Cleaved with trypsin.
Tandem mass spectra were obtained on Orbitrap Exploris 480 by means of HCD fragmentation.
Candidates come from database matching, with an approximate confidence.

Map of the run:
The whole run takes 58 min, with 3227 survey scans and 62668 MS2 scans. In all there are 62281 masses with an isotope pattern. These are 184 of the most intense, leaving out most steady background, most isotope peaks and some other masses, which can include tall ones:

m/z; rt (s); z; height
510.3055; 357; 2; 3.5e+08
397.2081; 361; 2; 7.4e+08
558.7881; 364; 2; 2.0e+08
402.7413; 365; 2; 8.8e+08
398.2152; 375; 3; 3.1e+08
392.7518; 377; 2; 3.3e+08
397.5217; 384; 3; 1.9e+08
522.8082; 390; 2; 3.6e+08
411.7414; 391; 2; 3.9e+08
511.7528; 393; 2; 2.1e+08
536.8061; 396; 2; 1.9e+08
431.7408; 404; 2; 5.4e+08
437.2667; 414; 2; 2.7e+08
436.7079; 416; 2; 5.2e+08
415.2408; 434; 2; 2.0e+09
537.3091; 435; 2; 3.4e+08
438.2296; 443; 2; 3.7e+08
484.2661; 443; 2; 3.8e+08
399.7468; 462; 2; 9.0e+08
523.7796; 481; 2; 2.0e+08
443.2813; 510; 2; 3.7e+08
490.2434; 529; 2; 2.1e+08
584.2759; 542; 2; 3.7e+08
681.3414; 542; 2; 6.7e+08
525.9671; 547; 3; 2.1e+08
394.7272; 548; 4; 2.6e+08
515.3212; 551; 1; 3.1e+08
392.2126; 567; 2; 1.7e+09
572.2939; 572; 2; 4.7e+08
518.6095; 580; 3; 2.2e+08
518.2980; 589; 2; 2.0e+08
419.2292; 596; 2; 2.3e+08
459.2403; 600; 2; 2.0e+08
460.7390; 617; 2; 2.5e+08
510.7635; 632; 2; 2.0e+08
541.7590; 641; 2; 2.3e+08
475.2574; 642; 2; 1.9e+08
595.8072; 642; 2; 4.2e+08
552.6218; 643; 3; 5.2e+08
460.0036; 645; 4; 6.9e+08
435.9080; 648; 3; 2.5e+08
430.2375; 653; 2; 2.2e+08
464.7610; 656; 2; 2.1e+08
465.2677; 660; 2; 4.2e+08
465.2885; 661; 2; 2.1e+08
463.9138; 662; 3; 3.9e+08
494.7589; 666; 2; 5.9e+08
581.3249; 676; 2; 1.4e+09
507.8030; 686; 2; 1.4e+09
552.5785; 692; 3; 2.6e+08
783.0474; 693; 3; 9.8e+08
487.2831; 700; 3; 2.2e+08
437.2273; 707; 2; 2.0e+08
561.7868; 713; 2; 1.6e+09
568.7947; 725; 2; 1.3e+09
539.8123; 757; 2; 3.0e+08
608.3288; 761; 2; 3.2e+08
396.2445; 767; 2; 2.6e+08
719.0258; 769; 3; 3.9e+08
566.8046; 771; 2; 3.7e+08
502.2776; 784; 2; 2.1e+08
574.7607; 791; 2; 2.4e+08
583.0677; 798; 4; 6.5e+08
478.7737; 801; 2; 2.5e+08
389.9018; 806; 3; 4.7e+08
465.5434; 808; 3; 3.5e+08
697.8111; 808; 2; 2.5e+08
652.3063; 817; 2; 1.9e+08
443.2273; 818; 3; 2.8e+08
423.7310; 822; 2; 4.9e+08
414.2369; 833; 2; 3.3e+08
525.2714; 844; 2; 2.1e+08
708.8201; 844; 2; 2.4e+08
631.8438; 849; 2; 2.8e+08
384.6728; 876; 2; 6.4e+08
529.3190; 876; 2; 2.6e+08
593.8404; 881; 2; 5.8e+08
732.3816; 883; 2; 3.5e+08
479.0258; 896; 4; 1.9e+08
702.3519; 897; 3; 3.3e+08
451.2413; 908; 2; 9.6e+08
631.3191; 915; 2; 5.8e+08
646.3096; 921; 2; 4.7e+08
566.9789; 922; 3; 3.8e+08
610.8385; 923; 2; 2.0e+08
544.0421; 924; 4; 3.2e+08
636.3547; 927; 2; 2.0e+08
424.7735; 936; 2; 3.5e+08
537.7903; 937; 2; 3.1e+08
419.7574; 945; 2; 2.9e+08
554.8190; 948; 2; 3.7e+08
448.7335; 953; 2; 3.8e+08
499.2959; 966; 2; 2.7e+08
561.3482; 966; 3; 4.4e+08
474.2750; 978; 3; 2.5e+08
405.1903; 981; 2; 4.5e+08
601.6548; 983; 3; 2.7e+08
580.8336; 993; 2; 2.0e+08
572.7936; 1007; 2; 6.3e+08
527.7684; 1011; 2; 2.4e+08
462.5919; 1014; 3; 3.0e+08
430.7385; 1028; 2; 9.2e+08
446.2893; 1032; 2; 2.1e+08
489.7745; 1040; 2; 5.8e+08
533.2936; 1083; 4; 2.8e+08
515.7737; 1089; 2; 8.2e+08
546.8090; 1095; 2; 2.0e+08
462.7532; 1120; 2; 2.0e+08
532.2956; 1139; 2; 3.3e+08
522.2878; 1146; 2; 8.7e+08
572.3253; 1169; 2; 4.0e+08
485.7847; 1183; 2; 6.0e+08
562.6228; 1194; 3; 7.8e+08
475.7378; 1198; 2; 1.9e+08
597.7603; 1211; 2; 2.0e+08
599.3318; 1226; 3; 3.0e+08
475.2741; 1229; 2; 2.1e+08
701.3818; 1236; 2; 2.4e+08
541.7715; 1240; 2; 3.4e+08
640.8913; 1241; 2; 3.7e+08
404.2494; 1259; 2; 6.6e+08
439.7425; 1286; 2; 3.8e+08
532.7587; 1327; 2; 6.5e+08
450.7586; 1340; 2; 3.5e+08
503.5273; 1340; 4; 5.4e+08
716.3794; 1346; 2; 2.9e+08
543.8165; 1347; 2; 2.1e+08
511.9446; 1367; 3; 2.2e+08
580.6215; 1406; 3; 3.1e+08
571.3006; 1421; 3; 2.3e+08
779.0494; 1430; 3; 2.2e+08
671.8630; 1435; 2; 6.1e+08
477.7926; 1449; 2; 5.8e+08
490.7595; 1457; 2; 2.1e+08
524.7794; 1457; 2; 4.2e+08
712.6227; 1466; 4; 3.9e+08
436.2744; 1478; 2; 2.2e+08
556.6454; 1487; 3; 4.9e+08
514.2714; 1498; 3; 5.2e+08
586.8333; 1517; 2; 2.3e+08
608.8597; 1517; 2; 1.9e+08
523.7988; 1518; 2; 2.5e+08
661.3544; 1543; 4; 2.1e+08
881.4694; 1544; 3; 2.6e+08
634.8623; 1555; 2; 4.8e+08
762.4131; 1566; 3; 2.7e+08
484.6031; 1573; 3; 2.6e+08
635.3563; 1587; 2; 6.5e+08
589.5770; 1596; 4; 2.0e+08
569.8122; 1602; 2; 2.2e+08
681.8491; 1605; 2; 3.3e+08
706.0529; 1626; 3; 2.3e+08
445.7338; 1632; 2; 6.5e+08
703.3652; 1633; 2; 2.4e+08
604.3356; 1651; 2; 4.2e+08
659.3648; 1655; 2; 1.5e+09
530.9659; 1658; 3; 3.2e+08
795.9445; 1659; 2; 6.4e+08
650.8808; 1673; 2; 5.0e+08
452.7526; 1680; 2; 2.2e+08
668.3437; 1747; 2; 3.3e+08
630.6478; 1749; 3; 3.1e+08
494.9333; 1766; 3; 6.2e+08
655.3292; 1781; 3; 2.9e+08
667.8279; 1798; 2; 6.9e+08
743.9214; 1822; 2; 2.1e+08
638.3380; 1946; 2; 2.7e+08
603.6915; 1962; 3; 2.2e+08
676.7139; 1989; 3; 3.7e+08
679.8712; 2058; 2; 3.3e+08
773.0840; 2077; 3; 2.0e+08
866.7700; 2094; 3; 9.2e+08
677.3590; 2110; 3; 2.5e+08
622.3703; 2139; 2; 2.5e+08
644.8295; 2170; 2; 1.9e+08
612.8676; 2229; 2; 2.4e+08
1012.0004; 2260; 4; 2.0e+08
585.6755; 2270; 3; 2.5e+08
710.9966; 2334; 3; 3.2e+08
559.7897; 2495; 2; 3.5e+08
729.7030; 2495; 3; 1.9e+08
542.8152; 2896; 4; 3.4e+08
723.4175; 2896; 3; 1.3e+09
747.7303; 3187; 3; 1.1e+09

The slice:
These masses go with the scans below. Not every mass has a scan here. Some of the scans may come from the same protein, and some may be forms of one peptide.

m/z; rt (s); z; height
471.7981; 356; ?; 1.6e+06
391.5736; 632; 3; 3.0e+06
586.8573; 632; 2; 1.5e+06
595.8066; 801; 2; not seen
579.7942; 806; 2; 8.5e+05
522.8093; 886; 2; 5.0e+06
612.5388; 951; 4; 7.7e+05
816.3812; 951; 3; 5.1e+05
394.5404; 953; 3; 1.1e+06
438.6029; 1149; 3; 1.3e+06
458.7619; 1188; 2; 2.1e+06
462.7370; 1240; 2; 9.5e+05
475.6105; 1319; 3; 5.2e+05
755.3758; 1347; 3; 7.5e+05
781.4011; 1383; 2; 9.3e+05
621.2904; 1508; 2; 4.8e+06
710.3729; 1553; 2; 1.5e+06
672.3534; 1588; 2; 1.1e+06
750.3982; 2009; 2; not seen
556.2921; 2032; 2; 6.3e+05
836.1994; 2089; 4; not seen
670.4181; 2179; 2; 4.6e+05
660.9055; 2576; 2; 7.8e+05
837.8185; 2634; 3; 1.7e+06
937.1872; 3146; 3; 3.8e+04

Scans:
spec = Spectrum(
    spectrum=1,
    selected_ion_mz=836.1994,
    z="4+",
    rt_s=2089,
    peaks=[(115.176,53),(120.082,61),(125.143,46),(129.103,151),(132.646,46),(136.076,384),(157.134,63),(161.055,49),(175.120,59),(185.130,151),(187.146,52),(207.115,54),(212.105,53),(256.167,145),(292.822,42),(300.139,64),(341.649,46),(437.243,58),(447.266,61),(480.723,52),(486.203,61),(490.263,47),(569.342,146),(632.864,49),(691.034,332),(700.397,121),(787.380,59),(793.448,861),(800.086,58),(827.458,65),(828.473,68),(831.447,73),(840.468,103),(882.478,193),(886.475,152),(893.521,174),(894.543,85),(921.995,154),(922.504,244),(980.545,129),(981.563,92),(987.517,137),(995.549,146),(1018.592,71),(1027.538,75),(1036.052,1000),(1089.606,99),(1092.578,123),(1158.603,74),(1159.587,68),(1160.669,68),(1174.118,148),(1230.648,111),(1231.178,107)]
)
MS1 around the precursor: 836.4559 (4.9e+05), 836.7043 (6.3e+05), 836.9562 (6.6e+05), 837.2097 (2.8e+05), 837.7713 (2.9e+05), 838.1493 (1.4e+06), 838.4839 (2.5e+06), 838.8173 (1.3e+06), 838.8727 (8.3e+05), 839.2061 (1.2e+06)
Fragment matches: 175.120: y(1) +R, 700.397: y(6), 793.448: y(14)^2, 886.475: y(16)^2 +AD, 921.995: y(17)^2 +A, 987.517: y(18)^2 +M, 1036.052: y(19)^2 +P, 691.034: y(19)^3, 1092.578: y(20)^2 +L, 1174.118: y(21)^2 +Y, 1230.648: y(22)^2 +L, 185.130: b(2) +LA, 256.167: b(3) +A, 882.478: b(9), 995.549: b(10) +L, 1158.603: b(11) +Y, 1027.538: y(19)-NH3^2, 157.134: a(2), 300.139: PMA internal, 486.203: PMAAD internal, 136.076: imm. Y, 922.504: y(17)^2 iso1
Best match: LAAVGQENVLYLPMAADPAVHRPLDLSPVER (0.90)

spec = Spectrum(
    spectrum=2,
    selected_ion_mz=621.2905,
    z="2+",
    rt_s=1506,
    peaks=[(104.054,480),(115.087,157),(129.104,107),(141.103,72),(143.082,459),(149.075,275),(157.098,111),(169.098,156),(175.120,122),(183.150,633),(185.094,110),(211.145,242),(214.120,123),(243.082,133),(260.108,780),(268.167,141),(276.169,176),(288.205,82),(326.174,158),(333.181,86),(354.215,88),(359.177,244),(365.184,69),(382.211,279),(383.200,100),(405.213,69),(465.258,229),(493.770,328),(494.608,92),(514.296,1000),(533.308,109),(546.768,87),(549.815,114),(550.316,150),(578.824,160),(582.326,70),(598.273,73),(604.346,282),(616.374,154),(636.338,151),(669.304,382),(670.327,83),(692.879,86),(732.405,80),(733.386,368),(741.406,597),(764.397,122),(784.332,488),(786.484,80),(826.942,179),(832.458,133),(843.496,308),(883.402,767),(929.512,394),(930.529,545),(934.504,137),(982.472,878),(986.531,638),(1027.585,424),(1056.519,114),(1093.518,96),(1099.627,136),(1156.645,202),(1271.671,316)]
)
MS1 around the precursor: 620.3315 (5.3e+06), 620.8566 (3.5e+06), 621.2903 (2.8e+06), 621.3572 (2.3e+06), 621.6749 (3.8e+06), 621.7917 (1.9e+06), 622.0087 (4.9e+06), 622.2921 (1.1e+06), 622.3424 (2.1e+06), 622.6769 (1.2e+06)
Fragment matches: 598.273: y(4), 669.304: y(5) +A, 784.332: y(6) +D, 883.402: y(7) +V, 982.472: y(8) +V, 260.108: b(2) +MQ, 359.177: b(3) +V, 546.768: y(9)-H2O^2, 243.082: b(2)-NH3, 104.054: imm. M
Best match: MQVVDAMRYE (0.99)

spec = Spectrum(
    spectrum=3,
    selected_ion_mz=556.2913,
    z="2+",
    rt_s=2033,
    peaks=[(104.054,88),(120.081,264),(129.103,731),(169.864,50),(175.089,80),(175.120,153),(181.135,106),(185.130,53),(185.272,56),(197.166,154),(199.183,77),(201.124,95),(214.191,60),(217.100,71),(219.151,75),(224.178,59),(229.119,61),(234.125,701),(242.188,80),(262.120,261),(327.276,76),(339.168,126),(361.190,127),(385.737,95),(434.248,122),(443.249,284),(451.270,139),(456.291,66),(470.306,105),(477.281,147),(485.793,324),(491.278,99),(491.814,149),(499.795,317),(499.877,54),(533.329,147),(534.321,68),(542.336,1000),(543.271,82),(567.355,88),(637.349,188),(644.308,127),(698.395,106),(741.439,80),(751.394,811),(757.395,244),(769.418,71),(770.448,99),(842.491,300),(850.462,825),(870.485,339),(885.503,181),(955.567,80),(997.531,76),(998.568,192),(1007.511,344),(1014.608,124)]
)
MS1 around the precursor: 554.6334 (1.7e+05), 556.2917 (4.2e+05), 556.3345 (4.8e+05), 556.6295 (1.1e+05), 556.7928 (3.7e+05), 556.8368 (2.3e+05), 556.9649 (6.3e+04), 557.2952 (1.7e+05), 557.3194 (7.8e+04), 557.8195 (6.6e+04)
Fragment matches: 175.120: y(1) +R, 451.270: y(3) +YL, 637.349: y(4) +W, 751.394: y(5) +N, 850.462: y(6) +V, 997.531: y(7) +F, 262.120: b(2) +NF, 361.190: b(3) +V, 234.125: a(2), 120.081: imm. F
Best match: NFVNWYLR (0.99)

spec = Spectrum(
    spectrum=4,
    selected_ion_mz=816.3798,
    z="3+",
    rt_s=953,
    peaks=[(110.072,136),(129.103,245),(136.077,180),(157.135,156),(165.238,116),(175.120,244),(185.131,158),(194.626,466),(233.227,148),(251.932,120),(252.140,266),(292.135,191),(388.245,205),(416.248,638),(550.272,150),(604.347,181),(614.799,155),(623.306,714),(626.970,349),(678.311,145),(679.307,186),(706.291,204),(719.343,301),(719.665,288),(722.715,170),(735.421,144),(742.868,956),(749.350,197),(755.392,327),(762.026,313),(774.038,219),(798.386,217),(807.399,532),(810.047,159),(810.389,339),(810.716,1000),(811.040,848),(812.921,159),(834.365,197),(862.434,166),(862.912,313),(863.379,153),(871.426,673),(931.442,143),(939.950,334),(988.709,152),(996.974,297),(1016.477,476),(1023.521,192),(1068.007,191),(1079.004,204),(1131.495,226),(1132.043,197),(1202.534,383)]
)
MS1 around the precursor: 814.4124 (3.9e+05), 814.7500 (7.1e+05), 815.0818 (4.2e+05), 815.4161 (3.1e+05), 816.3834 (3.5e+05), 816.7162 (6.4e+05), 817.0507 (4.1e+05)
Fragment matches: 175.120: y(1) +R, 388.245: y(3) +GR, 194.626: y(3)^2, 252.140: y(4)^2 +D, 623.306: y(12)^2, 742.868: y(15)^2 +PAA, 807.399: y(16)^2 +E, 871.426: y(17)^2 +Q, 939.950: y(18)^2 +H, 996.974: y(19)^2 +N, 719.343: y(20)^3 +Y, 762.026: y(22)^3 +GA, 292.135: b(3) +YGA, 706.291: b(6) +YNH, 834.365: b(7) +Q, 1131.495: b(10) +EPA, 1202.534: b(11) +A, 614.799: y(12)-NH3^2, 798.386: y(16)-H2O^2, 862.434: y(17)-H2O^2, 862.912: y(17)-NH3^2, 931.442: y(18)-NH3^2, 810.389: precursor-H2O^3, 810.716: precursor-NH3^3, 110.072: imm. H, 136.077: imm. Y
Best match: YGAYNHQEPAAPGGTFAPDDGRR (0.90)

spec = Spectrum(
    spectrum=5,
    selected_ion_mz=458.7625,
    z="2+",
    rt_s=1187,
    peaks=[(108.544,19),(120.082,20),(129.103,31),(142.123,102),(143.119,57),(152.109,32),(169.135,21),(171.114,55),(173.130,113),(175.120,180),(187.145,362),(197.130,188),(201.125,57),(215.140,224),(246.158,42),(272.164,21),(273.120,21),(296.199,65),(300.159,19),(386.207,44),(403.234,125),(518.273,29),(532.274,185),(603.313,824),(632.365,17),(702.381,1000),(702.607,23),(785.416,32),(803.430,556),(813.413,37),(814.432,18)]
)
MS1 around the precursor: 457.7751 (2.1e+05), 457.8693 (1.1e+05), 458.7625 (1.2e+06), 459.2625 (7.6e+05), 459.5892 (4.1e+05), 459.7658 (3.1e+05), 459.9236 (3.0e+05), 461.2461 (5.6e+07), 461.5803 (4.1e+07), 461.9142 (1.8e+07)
Fragment matches: 175.120: y(1) +R, 403.234: y(3) +LD, 532.274: y(4) +E, 603.313: y(5) +A, 702.381: y(6) +V, 803.430: y(7) +T, 215.140: b(2) +IT, 273.120: y(2)-NH3, 386.207: y(3)-NH3, 785.416: y(7)-H2O, 197.130: b(2)-H2O, 296.199: b(3)-H2O, 187.145: a(2), 143.119: VA-CO internal, 171.114: VA internal, 173.130: TV-CO internal, 201.125: TV internal, 272.164: TVA internal, 300.159: VAE internal
Best match: ITVAELDR (0.99)

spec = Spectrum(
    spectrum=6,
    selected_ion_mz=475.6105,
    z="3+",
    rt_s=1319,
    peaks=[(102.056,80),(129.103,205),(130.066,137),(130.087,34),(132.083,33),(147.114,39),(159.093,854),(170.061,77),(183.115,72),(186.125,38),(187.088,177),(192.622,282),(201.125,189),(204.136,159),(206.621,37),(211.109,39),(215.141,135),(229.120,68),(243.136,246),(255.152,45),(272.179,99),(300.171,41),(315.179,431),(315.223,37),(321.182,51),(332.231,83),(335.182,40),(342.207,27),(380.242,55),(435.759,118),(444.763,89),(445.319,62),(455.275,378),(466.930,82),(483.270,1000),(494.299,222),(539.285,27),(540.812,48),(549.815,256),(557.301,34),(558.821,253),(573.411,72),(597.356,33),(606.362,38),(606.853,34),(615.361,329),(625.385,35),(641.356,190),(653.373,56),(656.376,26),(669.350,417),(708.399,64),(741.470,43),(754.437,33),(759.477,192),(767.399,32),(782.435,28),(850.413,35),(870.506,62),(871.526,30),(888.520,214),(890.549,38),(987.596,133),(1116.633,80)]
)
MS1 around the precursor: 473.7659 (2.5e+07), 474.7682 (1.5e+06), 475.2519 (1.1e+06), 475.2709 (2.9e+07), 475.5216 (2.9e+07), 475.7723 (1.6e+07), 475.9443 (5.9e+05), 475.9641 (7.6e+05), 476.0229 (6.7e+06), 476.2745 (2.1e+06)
Fragment matches: -
Best match: none found

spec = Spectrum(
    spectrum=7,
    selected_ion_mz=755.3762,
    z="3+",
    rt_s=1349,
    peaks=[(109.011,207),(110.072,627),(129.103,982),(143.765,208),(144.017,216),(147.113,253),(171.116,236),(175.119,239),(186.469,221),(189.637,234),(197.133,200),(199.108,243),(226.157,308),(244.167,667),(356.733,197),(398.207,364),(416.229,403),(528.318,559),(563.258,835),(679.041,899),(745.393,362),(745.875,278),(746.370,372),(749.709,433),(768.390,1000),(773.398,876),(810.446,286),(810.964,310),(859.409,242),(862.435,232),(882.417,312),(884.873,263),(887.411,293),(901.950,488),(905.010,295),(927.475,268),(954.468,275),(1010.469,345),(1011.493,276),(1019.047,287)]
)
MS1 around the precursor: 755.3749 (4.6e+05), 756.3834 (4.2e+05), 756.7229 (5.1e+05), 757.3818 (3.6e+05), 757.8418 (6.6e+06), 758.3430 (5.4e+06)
Fragment matches: 147.113: y(1) +K, 244.167: y(2) +P, 859.409: y(7), 563.258: b(5), 773.398: b(7) +PL, 927.475: b(9) +PG, 1010.469: b(18)^2, 129.103: y(1)-H2O, 226.157: y(2)-H2O, 398.207: PGDK internal, 110.072: imm. H
Best match: AYRGDPLPGDKAYEFAMHPK isolated at M+1 (0.90)

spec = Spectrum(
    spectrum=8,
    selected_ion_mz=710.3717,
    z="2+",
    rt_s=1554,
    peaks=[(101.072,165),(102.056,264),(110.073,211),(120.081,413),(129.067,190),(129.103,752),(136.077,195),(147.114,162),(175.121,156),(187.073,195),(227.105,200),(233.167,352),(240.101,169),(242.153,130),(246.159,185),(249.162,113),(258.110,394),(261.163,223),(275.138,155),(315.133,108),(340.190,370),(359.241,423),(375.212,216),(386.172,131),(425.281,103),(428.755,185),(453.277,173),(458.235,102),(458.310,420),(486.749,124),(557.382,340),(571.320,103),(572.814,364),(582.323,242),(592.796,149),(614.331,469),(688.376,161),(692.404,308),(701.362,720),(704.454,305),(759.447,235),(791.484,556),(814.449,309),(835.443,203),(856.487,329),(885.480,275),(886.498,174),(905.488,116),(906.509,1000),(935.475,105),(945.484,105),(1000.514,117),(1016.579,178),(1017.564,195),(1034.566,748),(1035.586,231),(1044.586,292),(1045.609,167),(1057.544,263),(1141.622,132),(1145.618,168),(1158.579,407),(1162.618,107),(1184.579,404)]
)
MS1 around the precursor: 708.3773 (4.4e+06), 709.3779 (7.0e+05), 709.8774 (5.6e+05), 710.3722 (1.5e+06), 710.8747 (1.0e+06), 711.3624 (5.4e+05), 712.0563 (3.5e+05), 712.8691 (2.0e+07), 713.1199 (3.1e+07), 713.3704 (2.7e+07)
Fragment matches: 175.121: y(1) +R, 246.159: y(2) +A, 359.241: y(3) +L, 458.310: y(4) +V, 557.382: y(5) +V, 704.454: y(6) +F, 791.484: y(7) +S, 906.509: y(8) +D, 1034.566: y(9) +Q, 1162.618: y(10) +Q, 129.067: b(2) +AG, 258.110: b(3) +E, 386.172: b(4) +Q, 1016.579: y(9)-H2O, 1017.564: y(9)-NH3, 1145.618: y(10)-NH3, 572.814: y(10)-H2O^2, 240.101: b(3)-H2O, 101.072: a(2), 701.362: precursor-H2O^2, 187.073: GE internal, 315.133: GEQ internal, 102.056: imm. E, 120.081: imm. F
Best match: AGEQQDSFVVLAR (0.99)

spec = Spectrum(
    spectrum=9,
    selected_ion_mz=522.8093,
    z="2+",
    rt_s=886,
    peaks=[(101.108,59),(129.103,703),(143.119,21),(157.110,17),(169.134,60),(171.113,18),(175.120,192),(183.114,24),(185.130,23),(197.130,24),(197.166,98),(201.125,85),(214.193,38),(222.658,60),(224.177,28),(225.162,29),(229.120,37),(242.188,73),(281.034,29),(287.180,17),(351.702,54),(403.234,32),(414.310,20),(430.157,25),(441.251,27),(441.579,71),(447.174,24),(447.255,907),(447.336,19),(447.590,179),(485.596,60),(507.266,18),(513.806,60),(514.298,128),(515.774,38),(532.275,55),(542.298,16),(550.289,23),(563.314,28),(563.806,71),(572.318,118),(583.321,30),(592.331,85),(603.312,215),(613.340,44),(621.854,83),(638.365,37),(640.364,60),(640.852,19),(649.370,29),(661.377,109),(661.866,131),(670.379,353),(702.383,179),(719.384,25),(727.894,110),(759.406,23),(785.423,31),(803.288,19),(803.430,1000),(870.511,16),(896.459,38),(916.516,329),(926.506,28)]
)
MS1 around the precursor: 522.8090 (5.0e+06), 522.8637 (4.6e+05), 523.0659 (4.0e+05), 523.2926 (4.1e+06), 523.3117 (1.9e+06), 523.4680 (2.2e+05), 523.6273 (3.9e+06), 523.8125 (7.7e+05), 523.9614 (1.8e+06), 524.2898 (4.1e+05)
Relative to scan 5, the neutral mass is about 128.09 Da heavier. Shared peaks include scan 5's y(1), y(3), y(4), y(5), y(6) and y(7).
Fragment matches: 175.120: y(1) +R, 403.234: y(3) +LD, 532.275: y(4) +E, 603.312: y(5) +A, 702.383: y(6) +V, 803.430: y(7) +T, 916.516: y(8) +I, 242.188: b(2) +KI, 157.110: y(1)-H2O, 785.423: y(7)-H2O, 224.177: b(2)-H2O, 225.162: b(2)-NH3, 101.108: a(1), 214.193: a(2), 513.806: precursor-H2O^2, 514.298: precursor-NH3^2
Best match: KITVAELDR (0.99)

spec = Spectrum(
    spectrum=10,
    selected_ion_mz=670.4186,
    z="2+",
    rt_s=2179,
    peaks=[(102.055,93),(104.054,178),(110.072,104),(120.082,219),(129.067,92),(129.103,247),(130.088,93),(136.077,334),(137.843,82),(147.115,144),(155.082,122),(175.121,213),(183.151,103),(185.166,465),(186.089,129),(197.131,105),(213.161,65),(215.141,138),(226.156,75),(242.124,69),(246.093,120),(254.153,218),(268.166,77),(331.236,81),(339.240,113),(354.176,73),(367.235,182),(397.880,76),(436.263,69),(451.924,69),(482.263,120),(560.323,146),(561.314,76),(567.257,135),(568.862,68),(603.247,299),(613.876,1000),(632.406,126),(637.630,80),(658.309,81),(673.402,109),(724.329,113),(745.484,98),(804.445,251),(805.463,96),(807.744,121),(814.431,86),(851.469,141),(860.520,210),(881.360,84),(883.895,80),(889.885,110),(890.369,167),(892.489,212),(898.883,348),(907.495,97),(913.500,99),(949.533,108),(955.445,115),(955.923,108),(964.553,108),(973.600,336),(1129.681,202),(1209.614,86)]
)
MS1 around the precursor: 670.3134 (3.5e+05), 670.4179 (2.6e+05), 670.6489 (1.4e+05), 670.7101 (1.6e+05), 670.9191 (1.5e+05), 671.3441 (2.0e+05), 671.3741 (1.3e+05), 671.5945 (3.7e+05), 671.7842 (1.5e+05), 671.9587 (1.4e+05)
Fragment matches: 147.115: y(1) +K, 331.236: y(3) +AL, 632.406: y(6) +TTV, 745.484: y(7) +I, 860.520: y(8) +D, 973.600: y(9) +L, 1129.681: y(11) +GV, 613.876: y(12)^2 +P, 268.166: b(3) +IPG, 367.235: b(4) +V, 129.103: y(1)-H2O, 130.088: y(1)-NH3, 183.151: a(2), 339.240: a(4), 254.153: PGV internal, 482.263: PGVLD internal
Best match: IPGVLDITTVALK (0.99)

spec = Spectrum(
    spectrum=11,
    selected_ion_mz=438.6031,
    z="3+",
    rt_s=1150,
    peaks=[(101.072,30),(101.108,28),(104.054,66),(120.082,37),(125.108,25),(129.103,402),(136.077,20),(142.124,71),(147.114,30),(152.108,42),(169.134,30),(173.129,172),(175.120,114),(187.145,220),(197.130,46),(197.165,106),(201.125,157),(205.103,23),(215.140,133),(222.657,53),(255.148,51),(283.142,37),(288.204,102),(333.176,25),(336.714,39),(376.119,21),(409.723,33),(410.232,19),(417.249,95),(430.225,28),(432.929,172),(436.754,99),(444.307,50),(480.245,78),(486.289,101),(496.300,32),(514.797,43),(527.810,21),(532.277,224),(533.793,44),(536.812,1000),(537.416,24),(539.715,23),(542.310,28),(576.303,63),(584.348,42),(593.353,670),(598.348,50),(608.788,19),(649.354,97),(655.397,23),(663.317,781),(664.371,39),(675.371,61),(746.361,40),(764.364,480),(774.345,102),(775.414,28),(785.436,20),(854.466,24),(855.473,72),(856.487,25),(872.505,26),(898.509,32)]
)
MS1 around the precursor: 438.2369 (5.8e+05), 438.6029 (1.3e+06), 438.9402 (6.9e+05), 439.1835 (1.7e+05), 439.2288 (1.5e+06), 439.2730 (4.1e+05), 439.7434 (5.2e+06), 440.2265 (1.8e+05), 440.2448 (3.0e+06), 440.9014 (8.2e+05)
Fragment matches: 175.120: y(1) +R, 288.204: y(2) +I, 444.307: y(3) +R, 222.657: y(3)^2, 336.714: y(5)^2 +LD, 872.505: y(7) +AE, 436.754: y(7)^2, 486.289: y(8)^2 +V, 536.812: y(9)^2 +T, 593.353: y(10)^2 +I, 542.310: y(4)-NH3, 655.397: y(5)-NH3, 855.473: y(7)-NH3, 527.810: y(9)-H2O^2, 584.348: y(10)-H2O^2, 101.108: a(1), 432.929: precursor-NH3^3
Best match: KITVAELDRIR (0.99)
Apparently also in the isolation window: LTMDEIR/2 at m/z 439.23, with 215.140: b(2), 417.249: y(3), 532.277: y(4), 663.317: y(5), 764.364: y(6)

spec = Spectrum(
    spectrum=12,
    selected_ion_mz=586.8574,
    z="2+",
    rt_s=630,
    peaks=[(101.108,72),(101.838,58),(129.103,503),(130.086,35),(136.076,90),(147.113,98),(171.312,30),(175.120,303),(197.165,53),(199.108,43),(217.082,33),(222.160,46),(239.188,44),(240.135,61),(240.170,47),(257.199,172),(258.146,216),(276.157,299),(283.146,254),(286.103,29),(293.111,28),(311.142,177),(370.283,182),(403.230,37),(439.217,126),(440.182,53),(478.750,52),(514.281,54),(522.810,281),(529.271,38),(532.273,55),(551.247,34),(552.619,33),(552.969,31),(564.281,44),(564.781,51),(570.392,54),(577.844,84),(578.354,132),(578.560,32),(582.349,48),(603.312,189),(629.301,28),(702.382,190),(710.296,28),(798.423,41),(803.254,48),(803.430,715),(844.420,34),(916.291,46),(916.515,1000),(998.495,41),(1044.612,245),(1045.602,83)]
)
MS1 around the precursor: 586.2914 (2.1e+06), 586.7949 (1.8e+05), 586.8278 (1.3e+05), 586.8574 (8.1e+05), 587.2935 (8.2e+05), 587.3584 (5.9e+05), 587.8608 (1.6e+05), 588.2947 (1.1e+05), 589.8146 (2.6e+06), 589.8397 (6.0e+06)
Compared with scan 9, this peptide measures about 128.10 Da heavier. Recurring here: that scan's y(1), y(3), y(4), y(5), y(6), y(7) and y(8). Shifted by that mass: scan 9's b(2) to 370.283 (b(3) here).
Fragment matches: 175.120: y(1) +R, 403.230: y(3) +LD, 532.273: y(4) +E, 603.312: y(5) +A, 702.382: y(6) +V, 803.430: y(7) +T, 916.515: y(8) +I, 1044.612: y(9) +K, 522.810: y(9)^2, 257.199: b(2) +KK, 370.283: b(3) +I, 239.188: b(2)-H2O, 240.170: b(2)-NH3, 101.108: a(1)
Best match: KKITVAELDR (0.99)

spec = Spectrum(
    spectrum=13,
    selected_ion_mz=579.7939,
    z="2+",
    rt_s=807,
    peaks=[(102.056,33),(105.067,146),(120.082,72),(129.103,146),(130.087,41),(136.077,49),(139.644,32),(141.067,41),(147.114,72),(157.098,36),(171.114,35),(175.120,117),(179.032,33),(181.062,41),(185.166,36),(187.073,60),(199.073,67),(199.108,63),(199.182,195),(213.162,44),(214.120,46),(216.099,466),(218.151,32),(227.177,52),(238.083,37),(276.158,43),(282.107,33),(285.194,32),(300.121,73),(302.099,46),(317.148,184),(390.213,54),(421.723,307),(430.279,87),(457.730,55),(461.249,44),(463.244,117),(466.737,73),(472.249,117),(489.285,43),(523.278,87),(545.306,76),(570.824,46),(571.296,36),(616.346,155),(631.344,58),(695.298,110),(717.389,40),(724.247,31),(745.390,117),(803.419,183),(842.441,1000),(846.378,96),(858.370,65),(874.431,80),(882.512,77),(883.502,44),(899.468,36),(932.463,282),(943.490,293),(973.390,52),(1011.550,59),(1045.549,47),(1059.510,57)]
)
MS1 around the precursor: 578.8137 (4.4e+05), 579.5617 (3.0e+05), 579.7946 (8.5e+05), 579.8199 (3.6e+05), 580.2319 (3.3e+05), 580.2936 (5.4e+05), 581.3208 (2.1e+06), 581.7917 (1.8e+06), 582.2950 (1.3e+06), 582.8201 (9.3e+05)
Fragment matches: 175.120: y(1) +R, 430.279: y(4) +ALA, 545.306: y(5) +D, 616.346: y(6) +A, 745.390: y(7) +E, 842.441: y(8) +P, 421.723: y(8)^2, 943.490: y(9) +T, 472.249: y(9)^2, 216.099: b(2) +SQ, 317.148: b(3) +T, 463.244: y(9)-H2O^2, 199.073: b(2)-NH3, 300.121: b(3)-NH3, 171.114: TP-CO internal, 187.073: AD internal, 199.108: TP internal, 102.056: imm. E
Best match: SQTPEADALAR (0.99)

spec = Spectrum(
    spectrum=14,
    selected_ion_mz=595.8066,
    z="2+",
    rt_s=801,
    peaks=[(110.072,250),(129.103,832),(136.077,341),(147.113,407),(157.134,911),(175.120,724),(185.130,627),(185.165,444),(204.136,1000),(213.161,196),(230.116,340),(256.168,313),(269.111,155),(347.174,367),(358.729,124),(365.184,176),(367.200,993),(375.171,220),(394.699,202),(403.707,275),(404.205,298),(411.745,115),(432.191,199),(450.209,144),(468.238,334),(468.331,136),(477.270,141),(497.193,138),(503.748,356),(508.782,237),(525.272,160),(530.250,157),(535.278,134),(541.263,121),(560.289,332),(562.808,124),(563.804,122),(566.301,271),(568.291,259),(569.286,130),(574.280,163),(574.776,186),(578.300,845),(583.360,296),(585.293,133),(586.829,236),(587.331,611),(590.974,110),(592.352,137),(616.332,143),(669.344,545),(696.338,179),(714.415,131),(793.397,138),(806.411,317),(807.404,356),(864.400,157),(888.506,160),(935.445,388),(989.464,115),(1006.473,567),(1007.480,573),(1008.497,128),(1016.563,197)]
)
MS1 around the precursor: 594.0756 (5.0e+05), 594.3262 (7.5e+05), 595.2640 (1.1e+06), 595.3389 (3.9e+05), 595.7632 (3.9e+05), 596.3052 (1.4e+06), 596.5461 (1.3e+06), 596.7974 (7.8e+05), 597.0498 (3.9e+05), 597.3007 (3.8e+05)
Fragment matches: 175.120: y(1) +R, 568.291: y(4) +YVM, 669.344: y(5) +T, 806.411: y(6) +H, 403.707: y(6)^2, 935.445: y(7) +E, 1006.473: y(8) +A, 503.748: y(8)^2, 560.289: y(9)^2 +L, 185.130: b(2) +AL, 256.168: b(3) +A, 394.699: y(6)-H2O^2, 989.464: y(8)-NH3, 367.200: b(4)-H2O, 157.134: a(2), 110.072: imm. H, 136.077: imm. Y, 1007.480: y(8) iso1
Best match: ALAEHTYVMR (0.99)

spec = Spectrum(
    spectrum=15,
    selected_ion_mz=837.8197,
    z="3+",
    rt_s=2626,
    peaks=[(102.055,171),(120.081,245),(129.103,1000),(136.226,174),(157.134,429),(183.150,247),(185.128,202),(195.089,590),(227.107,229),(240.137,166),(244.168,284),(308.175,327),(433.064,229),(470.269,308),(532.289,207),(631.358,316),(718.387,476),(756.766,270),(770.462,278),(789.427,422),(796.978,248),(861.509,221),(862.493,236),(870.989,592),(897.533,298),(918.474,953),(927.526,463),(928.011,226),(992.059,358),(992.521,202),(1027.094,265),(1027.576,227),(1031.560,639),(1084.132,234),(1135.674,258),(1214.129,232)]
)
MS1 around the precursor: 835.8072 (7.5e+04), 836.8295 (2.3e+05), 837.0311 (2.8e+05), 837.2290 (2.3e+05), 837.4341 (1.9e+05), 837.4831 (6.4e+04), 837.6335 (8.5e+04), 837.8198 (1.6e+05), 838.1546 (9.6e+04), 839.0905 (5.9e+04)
Fragment matches: -
Best match: no confident match

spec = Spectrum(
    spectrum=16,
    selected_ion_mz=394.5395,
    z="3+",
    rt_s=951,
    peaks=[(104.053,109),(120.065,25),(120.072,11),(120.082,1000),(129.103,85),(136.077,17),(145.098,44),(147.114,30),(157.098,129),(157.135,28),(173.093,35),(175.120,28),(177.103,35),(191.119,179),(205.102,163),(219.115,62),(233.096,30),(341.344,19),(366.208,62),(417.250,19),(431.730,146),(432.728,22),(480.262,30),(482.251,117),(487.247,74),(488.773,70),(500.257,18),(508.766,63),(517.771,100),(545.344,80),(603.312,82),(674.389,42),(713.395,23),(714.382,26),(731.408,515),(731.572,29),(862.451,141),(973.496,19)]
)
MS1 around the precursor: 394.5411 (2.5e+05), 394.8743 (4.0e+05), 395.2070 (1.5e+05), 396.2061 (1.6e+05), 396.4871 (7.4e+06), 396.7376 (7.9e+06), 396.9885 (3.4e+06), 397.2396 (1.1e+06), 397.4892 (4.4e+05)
Fragment matches: 147.114: y(1) +K, 545.344: y(4) +LRE, 674.389: y(5) +E, 731.408: y(6) +G, 366.208: y(6)^2, 862.451: y(7) +M, 431.730: y(7)^2, 482.251: y(8)^2 +T, 517.771: y(9)^2 +A, 219.115: b(2) +FA, 129.103: y(1)-H2O, 713.395: y(6)-H2O, 714.382: y(6)-NH3, 508.766: y(9)-H2O^2, 191.119: a(2), 145.098: AT-CO internal, 173.093: AT internal, 205.102: TM-CO internal, 233.096: TM internal, 104.053: imm. M, 120.082: imm. F
Best match: FATMGELREK (0.99)

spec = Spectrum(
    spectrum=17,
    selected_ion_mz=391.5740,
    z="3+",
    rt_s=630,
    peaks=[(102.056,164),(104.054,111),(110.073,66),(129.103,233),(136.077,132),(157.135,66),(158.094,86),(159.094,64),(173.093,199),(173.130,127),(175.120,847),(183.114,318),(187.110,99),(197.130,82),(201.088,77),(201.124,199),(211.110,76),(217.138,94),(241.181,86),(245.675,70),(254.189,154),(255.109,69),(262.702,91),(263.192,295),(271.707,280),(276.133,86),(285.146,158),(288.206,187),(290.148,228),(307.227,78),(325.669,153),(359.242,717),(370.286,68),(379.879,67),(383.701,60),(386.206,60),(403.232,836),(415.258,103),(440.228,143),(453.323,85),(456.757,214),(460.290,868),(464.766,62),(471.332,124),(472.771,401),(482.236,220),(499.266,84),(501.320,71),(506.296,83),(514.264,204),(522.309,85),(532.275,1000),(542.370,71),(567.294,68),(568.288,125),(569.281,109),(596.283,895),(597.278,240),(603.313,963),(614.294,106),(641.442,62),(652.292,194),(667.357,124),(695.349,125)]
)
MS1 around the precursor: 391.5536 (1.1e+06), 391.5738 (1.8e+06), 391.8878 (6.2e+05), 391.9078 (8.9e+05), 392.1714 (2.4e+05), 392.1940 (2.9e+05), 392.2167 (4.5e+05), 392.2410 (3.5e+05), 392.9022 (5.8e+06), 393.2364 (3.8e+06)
Same neutral mass as scan 12, at another charge and at about the same time. Shared peaks include scan 12's b(3), y(1), y(3), y(4) and y(5).
Fragment matches: 175.120: y(1) +R, 290.148: y(2) +D, 403.232: y(3) +L, 532.275: y(4) +E, 603.313: y(5) +A, 129.103: b(2)^2 +KK, 370.286: b(3) +I, 471.332: b(4) +T, 641.442: b(6) +VA, 158.094: y(1)-NH3, 386.206: y(3)-NH3, 514.264: y(4)-H2O, 453.323: b(4)-H2O, 102.056: imm. E
Best match: KKITVAELDR (0.99)

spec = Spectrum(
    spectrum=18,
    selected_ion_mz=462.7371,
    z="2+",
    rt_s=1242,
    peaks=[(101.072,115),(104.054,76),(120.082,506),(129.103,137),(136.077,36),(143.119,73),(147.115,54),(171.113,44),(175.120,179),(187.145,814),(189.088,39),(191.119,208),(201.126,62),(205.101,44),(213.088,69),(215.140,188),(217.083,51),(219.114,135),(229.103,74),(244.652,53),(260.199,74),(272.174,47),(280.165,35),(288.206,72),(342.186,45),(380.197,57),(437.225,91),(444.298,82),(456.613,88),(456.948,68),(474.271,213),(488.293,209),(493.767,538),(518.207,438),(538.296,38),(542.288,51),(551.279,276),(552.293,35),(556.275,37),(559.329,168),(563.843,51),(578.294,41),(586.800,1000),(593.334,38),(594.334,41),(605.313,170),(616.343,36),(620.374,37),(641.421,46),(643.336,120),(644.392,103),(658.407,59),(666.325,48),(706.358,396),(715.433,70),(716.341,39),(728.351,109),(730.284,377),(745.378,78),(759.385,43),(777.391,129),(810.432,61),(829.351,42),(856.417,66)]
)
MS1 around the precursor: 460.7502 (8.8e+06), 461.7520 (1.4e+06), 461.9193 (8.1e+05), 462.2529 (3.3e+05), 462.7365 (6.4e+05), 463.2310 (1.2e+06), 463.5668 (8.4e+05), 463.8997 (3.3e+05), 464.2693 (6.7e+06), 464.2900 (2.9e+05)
Against scan 16, this peptide measures about 257.14 Da lighter. The peaks in common include that scan's b(2). Shifted by that mass: scan 16's y(4) to 288.206 (y(2) here), y(6) to 474.271 (y(4) here), y(7) to 605.313 (y(5) here).
Fragment matches: 175.120: y(1) +R, 288.206: y(2) +L, 474.271: y(4) +GE, 605.313: y(5) +M, 706.358: y(6) +T, 777.391: y(7) +A, 219.114: b(2) +FA, 759.385: y(7)-H2O, 380.197: y(7)-H2O^2, 191.119: a(2), 104.054: imm. M, 120.082: imm. F
Best match: FATMGELR (0.99)
Apparently also in the isolation window: RMDDPDVAPMLK/3 at m/z 463.23, with 147.115: y(1), 260.199: y(2), 488.293: y(4), 518.207: b(4), 559.329: y(5), 730.284: b(6)

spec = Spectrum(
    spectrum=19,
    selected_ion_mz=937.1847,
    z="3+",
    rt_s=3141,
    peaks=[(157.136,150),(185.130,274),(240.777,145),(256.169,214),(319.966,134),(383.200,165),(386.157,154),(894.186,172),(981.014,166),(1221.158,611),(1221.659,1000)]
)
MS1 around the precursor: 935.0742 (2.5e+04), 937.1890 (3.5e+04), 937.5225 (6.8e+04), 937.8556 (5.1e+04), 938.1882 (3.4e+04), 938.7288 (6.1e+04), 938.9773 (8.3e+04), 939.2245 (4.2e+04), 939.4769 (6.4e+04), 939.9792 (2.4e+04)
Fragment matches: 1221.158: y(23)^2, 185.130: b(2) +LA, 256.169: b(3) +A, 157.136: a(2), 1221.659: y(23)^2 iso1
Best match: LAALPDVAVVVSDLRMPGLDGVEFLGR (0.60)

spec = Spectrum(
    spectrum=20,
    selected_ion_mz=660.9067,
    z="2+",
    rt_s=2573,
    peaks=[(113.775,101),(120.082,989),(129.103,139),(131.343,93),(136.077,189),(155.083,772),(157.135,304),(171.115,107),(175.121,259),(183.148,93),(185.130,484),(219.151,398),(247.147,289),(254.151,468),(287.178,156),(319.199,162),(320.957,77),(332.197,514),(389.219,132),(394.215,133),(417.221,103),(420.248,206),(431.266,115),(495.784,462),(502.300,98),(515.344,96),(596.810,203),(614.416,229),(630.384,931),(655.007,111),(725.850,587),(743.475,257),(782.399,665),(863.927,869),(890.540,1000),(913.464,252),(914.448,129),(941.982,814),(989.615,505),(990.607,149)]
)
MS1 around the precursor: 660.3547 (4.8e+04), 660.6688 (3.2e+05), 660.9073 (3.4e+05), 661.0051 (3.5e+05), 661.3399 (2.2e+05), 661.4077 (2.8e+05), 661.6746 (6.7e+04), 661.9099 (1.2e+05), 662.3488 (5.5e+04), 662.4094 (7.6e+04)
Fragment matches: 319.199: y(3) +TAK, 420.248: y(4) +T, 630.384: y(6) +PI, 743.475: y(7) +L, 890.540: y(8) +F, 989.615: y(9) +V, 185.130: b(2) +AL, 332.197: b(3) +F, 431.266: b(4) +V, 129.103: y(1)-H2O, 157.135: a(2), 219.151: FV-CO internal, 247.147: FV internal, 394.215: FVF internal, 120.082: imm. F
Best match: ALFVFLPITTAK (0.99)

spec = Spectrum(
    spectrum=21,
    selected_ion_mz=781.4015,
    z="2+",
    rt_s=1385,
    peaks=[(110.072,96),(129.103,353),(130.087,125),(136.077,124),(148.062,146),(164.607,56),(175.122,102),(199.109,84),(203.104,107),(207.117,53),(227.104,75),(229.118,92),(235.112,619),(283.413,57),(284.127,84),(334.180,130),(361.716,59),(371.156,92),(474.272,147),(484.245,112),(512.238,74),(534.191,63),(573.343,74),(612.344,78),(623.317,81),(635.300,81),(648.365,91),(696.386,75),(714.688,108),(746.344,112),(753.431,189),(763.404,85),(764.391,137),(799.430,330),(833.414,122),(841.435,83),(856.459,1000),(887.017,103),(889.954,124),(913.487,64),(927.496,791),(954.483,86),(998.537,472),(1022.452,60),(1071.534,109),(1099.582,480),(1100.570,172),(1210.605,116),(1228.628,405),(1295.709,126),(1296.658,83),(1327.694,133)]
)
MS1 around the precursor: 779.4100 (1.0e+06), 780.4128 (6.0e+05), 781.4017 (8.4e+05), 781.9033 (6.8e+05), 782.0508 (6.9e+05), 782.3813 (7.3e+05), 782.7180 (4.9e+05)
Fragment matches: 175.122: y(1) +R, 474.272: y(4) +GLE, 573.343: y(5) +V, 799.430: y(7) +PE, 856.459: y(8) +G, 927.496: y(9) +A, 998.537: y(10) +A, 1099.582: y(11) +T, 1228.628: y(12) +E, 1327.694: y(13) +V, 235.112: b(2) +YA, 334.180: b(3) +V, 635.300: b(6) +ETA, 1210.605: y(12)-H2O, 207.117: a(2), 199.109: PE-CO internal, 227.104: PE internal, 229.118: VE internal, 284.127: GPE internal, 136.077: imm. Y
Best match: YAVETAAGPEVGLER (0.99)

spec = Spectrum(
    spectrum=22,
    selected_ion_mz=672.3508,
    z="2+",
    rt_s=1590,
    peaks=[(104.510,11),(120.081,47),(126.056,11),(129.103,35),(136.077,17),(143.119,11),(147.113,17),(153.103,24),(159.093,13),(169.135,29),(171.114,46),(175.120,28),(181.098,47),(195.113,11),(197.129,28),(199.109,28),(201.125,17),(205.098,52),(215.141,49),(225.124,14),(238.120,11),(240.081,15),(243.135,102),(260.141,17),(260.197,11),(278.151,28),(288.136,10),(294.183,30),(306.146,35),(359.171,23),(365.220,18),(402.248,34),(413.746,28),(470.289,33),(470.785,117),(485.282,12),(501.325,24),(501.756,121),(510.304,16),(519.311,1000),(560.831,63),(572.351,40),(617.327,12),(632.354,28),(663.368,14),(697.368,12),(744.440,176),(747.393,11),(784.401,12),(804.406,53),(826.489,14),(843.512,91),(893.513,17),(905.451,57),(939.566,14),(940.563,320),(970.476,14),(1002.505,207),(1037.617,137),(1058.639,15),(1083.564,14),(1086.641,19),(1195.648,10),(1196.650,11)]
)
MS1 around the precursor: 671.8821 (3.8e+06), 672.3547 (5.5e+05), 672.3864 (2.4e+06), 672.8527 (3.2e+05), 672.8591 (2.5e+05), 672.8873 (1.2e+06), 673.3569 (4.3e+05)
Fragment matches: 175.120: y(1) +R, 485.282: y(4) +VNP, 632.354: y(5) +F, 804.406: y(7) +GD, 905.451: y(8) +T, 1002.505: y(9) +P, 501.756: y(9)^2, 243.135: b(2) +EL, 1083.564: y(10)-H2O, 1196.650: y(11)-H2O, 225.124: b(2)-H2O, 215.141: a(2), 120.081: imm. F
Best match: ELVPTGDFVNPR (0.90)
Apparently also in the isolation window: FGTPPVATAVGGLR/2 at m/z 671.88, with 205.098: b(2), 306.146: b(3), 402.248: y(4), 572.351: y(6), 744.440: y(8), 843.512: y(9), 940.563: y(10), 1037.617: y(11)

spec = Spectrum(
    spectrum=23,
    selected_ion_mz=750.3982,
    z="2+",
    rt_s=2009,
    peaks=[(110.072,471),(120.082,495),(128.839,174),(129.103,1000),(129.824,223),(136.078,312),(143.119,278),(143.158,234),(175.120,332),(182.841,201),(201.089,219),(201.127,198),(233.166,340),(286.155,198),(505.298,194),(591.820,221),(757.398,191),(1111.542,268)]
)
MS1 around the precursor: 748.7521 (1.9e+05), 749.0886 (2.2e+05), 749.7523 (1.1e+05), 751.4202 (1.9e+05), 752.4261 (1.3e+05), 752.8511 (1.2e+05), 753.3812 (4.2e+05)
Fragment matches: -
Best match: no peptide assigned

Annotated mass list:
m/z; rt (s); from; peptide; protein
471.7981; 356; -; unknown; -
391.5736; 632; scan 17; KKITVAELDR; Peptide ABC transporter permease (A0A4P6HG46)
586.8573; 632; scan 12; KKITVAELDR; Peptide ABC transporter permease (A0A4P6HG46)
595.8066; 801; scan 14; ALAEHTYVMR; Spore protein YkvP/CgeB glycosyl transferase-like domain-containing protein (A0A4P6HLS8)
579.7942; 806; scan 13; SQTPEADALAR; Two-component system response regulator (A0A4V0YRE8)
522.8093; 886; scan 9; KITVAELDR; Peptide ABC transporter permease (A0A4P6HG46)
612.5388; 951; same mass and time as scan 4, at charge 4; YGAYNHQEPAAPGGTFAPDDGRR; Dolichyl-phosphate-mannose-protein mannosyltransferase (A0A4P6HQE0)
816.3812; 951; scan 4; YGAYNHQEPAAPGGTFAPDDGRR; Dolichyl-phosphate-mannose-protein mannosyltransferase (A0A4P6HQE0)
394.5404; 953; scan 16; FATMGELREK; Spore protein YkvP/CgeB glycosyl transferase-like domain-containing protein (A0A4P6HLS8)
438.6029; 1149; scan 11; KITVAELDRIR; Peptide ABC transporter permease (A0A4P6HG46)
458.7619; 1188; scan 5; ITVAELDR; Peptide ABC transporter permease (A0A4P6HG46)
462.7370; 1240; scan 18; FATMGELR; Spore protein YkvP/CgeB glycosyl transferase-like domain-containing protein (A0A4P6HLS8)
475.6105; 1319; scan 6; unknown; -
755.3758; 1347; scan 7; AYRGDPLPGDKAYEFAMHPK isolated at M+1; Two-component system response regulator (A0A4V0YRE8)
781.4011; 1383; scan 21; YAVETAAGPEVGLER; Two-component system response regulator (A0A4V0YRE8)
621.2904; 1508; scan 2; MQVVDAMRYE; Peptide ABC transporter permease (A0A4P6HG46)
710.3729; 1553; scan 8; AGEQQDSFVVLAR; Dolichyl-phosphate-mannose-protein mannosyltransferase (A0A4P6HQE0)
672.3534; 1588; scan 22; ELVPTGDFVNPR; Spore protein YkvP/CgeB glycosyl transferase-like domain-containing protein (A0A4P6HLS8)
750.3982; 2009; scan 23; unknown; -
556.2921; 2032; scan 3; NFVNWYLR; Dolichyl-phosphate-mannose-protein mannosyltransferase (A0A4P6HQE0)
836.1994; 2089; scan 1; LAAVGQENVLYLPMAADPAVHRPLDLSPVER; Spore protein YkvP/CgeB glycosyl transferase-like domain-containing protein (A0A4P6HLS8)
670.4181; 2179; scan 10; IPGVLDITTVALK; Peptide ABC transporter permease (A0A4P6HG46)
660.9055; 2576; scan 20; ALFVFLPITTAK; Peptide ABC transporter permease (A0A4P6HG46)
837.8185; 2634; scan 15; unknown; -
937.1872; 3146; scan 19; LAALPDVAVVVSDLRMPGLDGVEFLGR (uncertain); Two-component system response regulator (A0A4V0YRE8), if the peptide is right

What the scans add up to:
- Scans 1, 14, 16, 18 and 22: 5 peptides of Spore protein YkvP/CgeB glycosyl transferase-like domain-containing protein (C3Y92_13345, A0A4P6HLS8, Solidesulfovibrio carbinolicus). These scans cover residues 148-178, 257-268, 299-308 and 330-339 of its 424 residues.
- Scans 2, 5, 9, 10, 11, 12, 17 and 20: 7 peptides of Peptide ABC transporter permease (C3Y92_01705, A0A4P6HG46, Solidesulfovibrio carbinolicus). These scans cover residues 7-18, 112-124, 217-228 and 408-417 of its 417 residues.
- Scans 3, 4 and 8: 3 peptides of Dolichyl-phosphate-mannose-protein mannosyltransferase (C3Y92_14515, A0A4P6HQE0, Solidesulfovibrio carbinolicus). These scans cover residues 460-467, 800-822 and 835-847 of its 847 residues.
- Scans 7, 13 and 21: 3 peptides of Two-component system response regulator (C3Y92_18370, A0A4V0YRE8, Solidesulfovibrio carbinolicus). These scans cover residues 27-41, 203-222 and 289-299 of its 399 residues. Scan 19 may belong here too.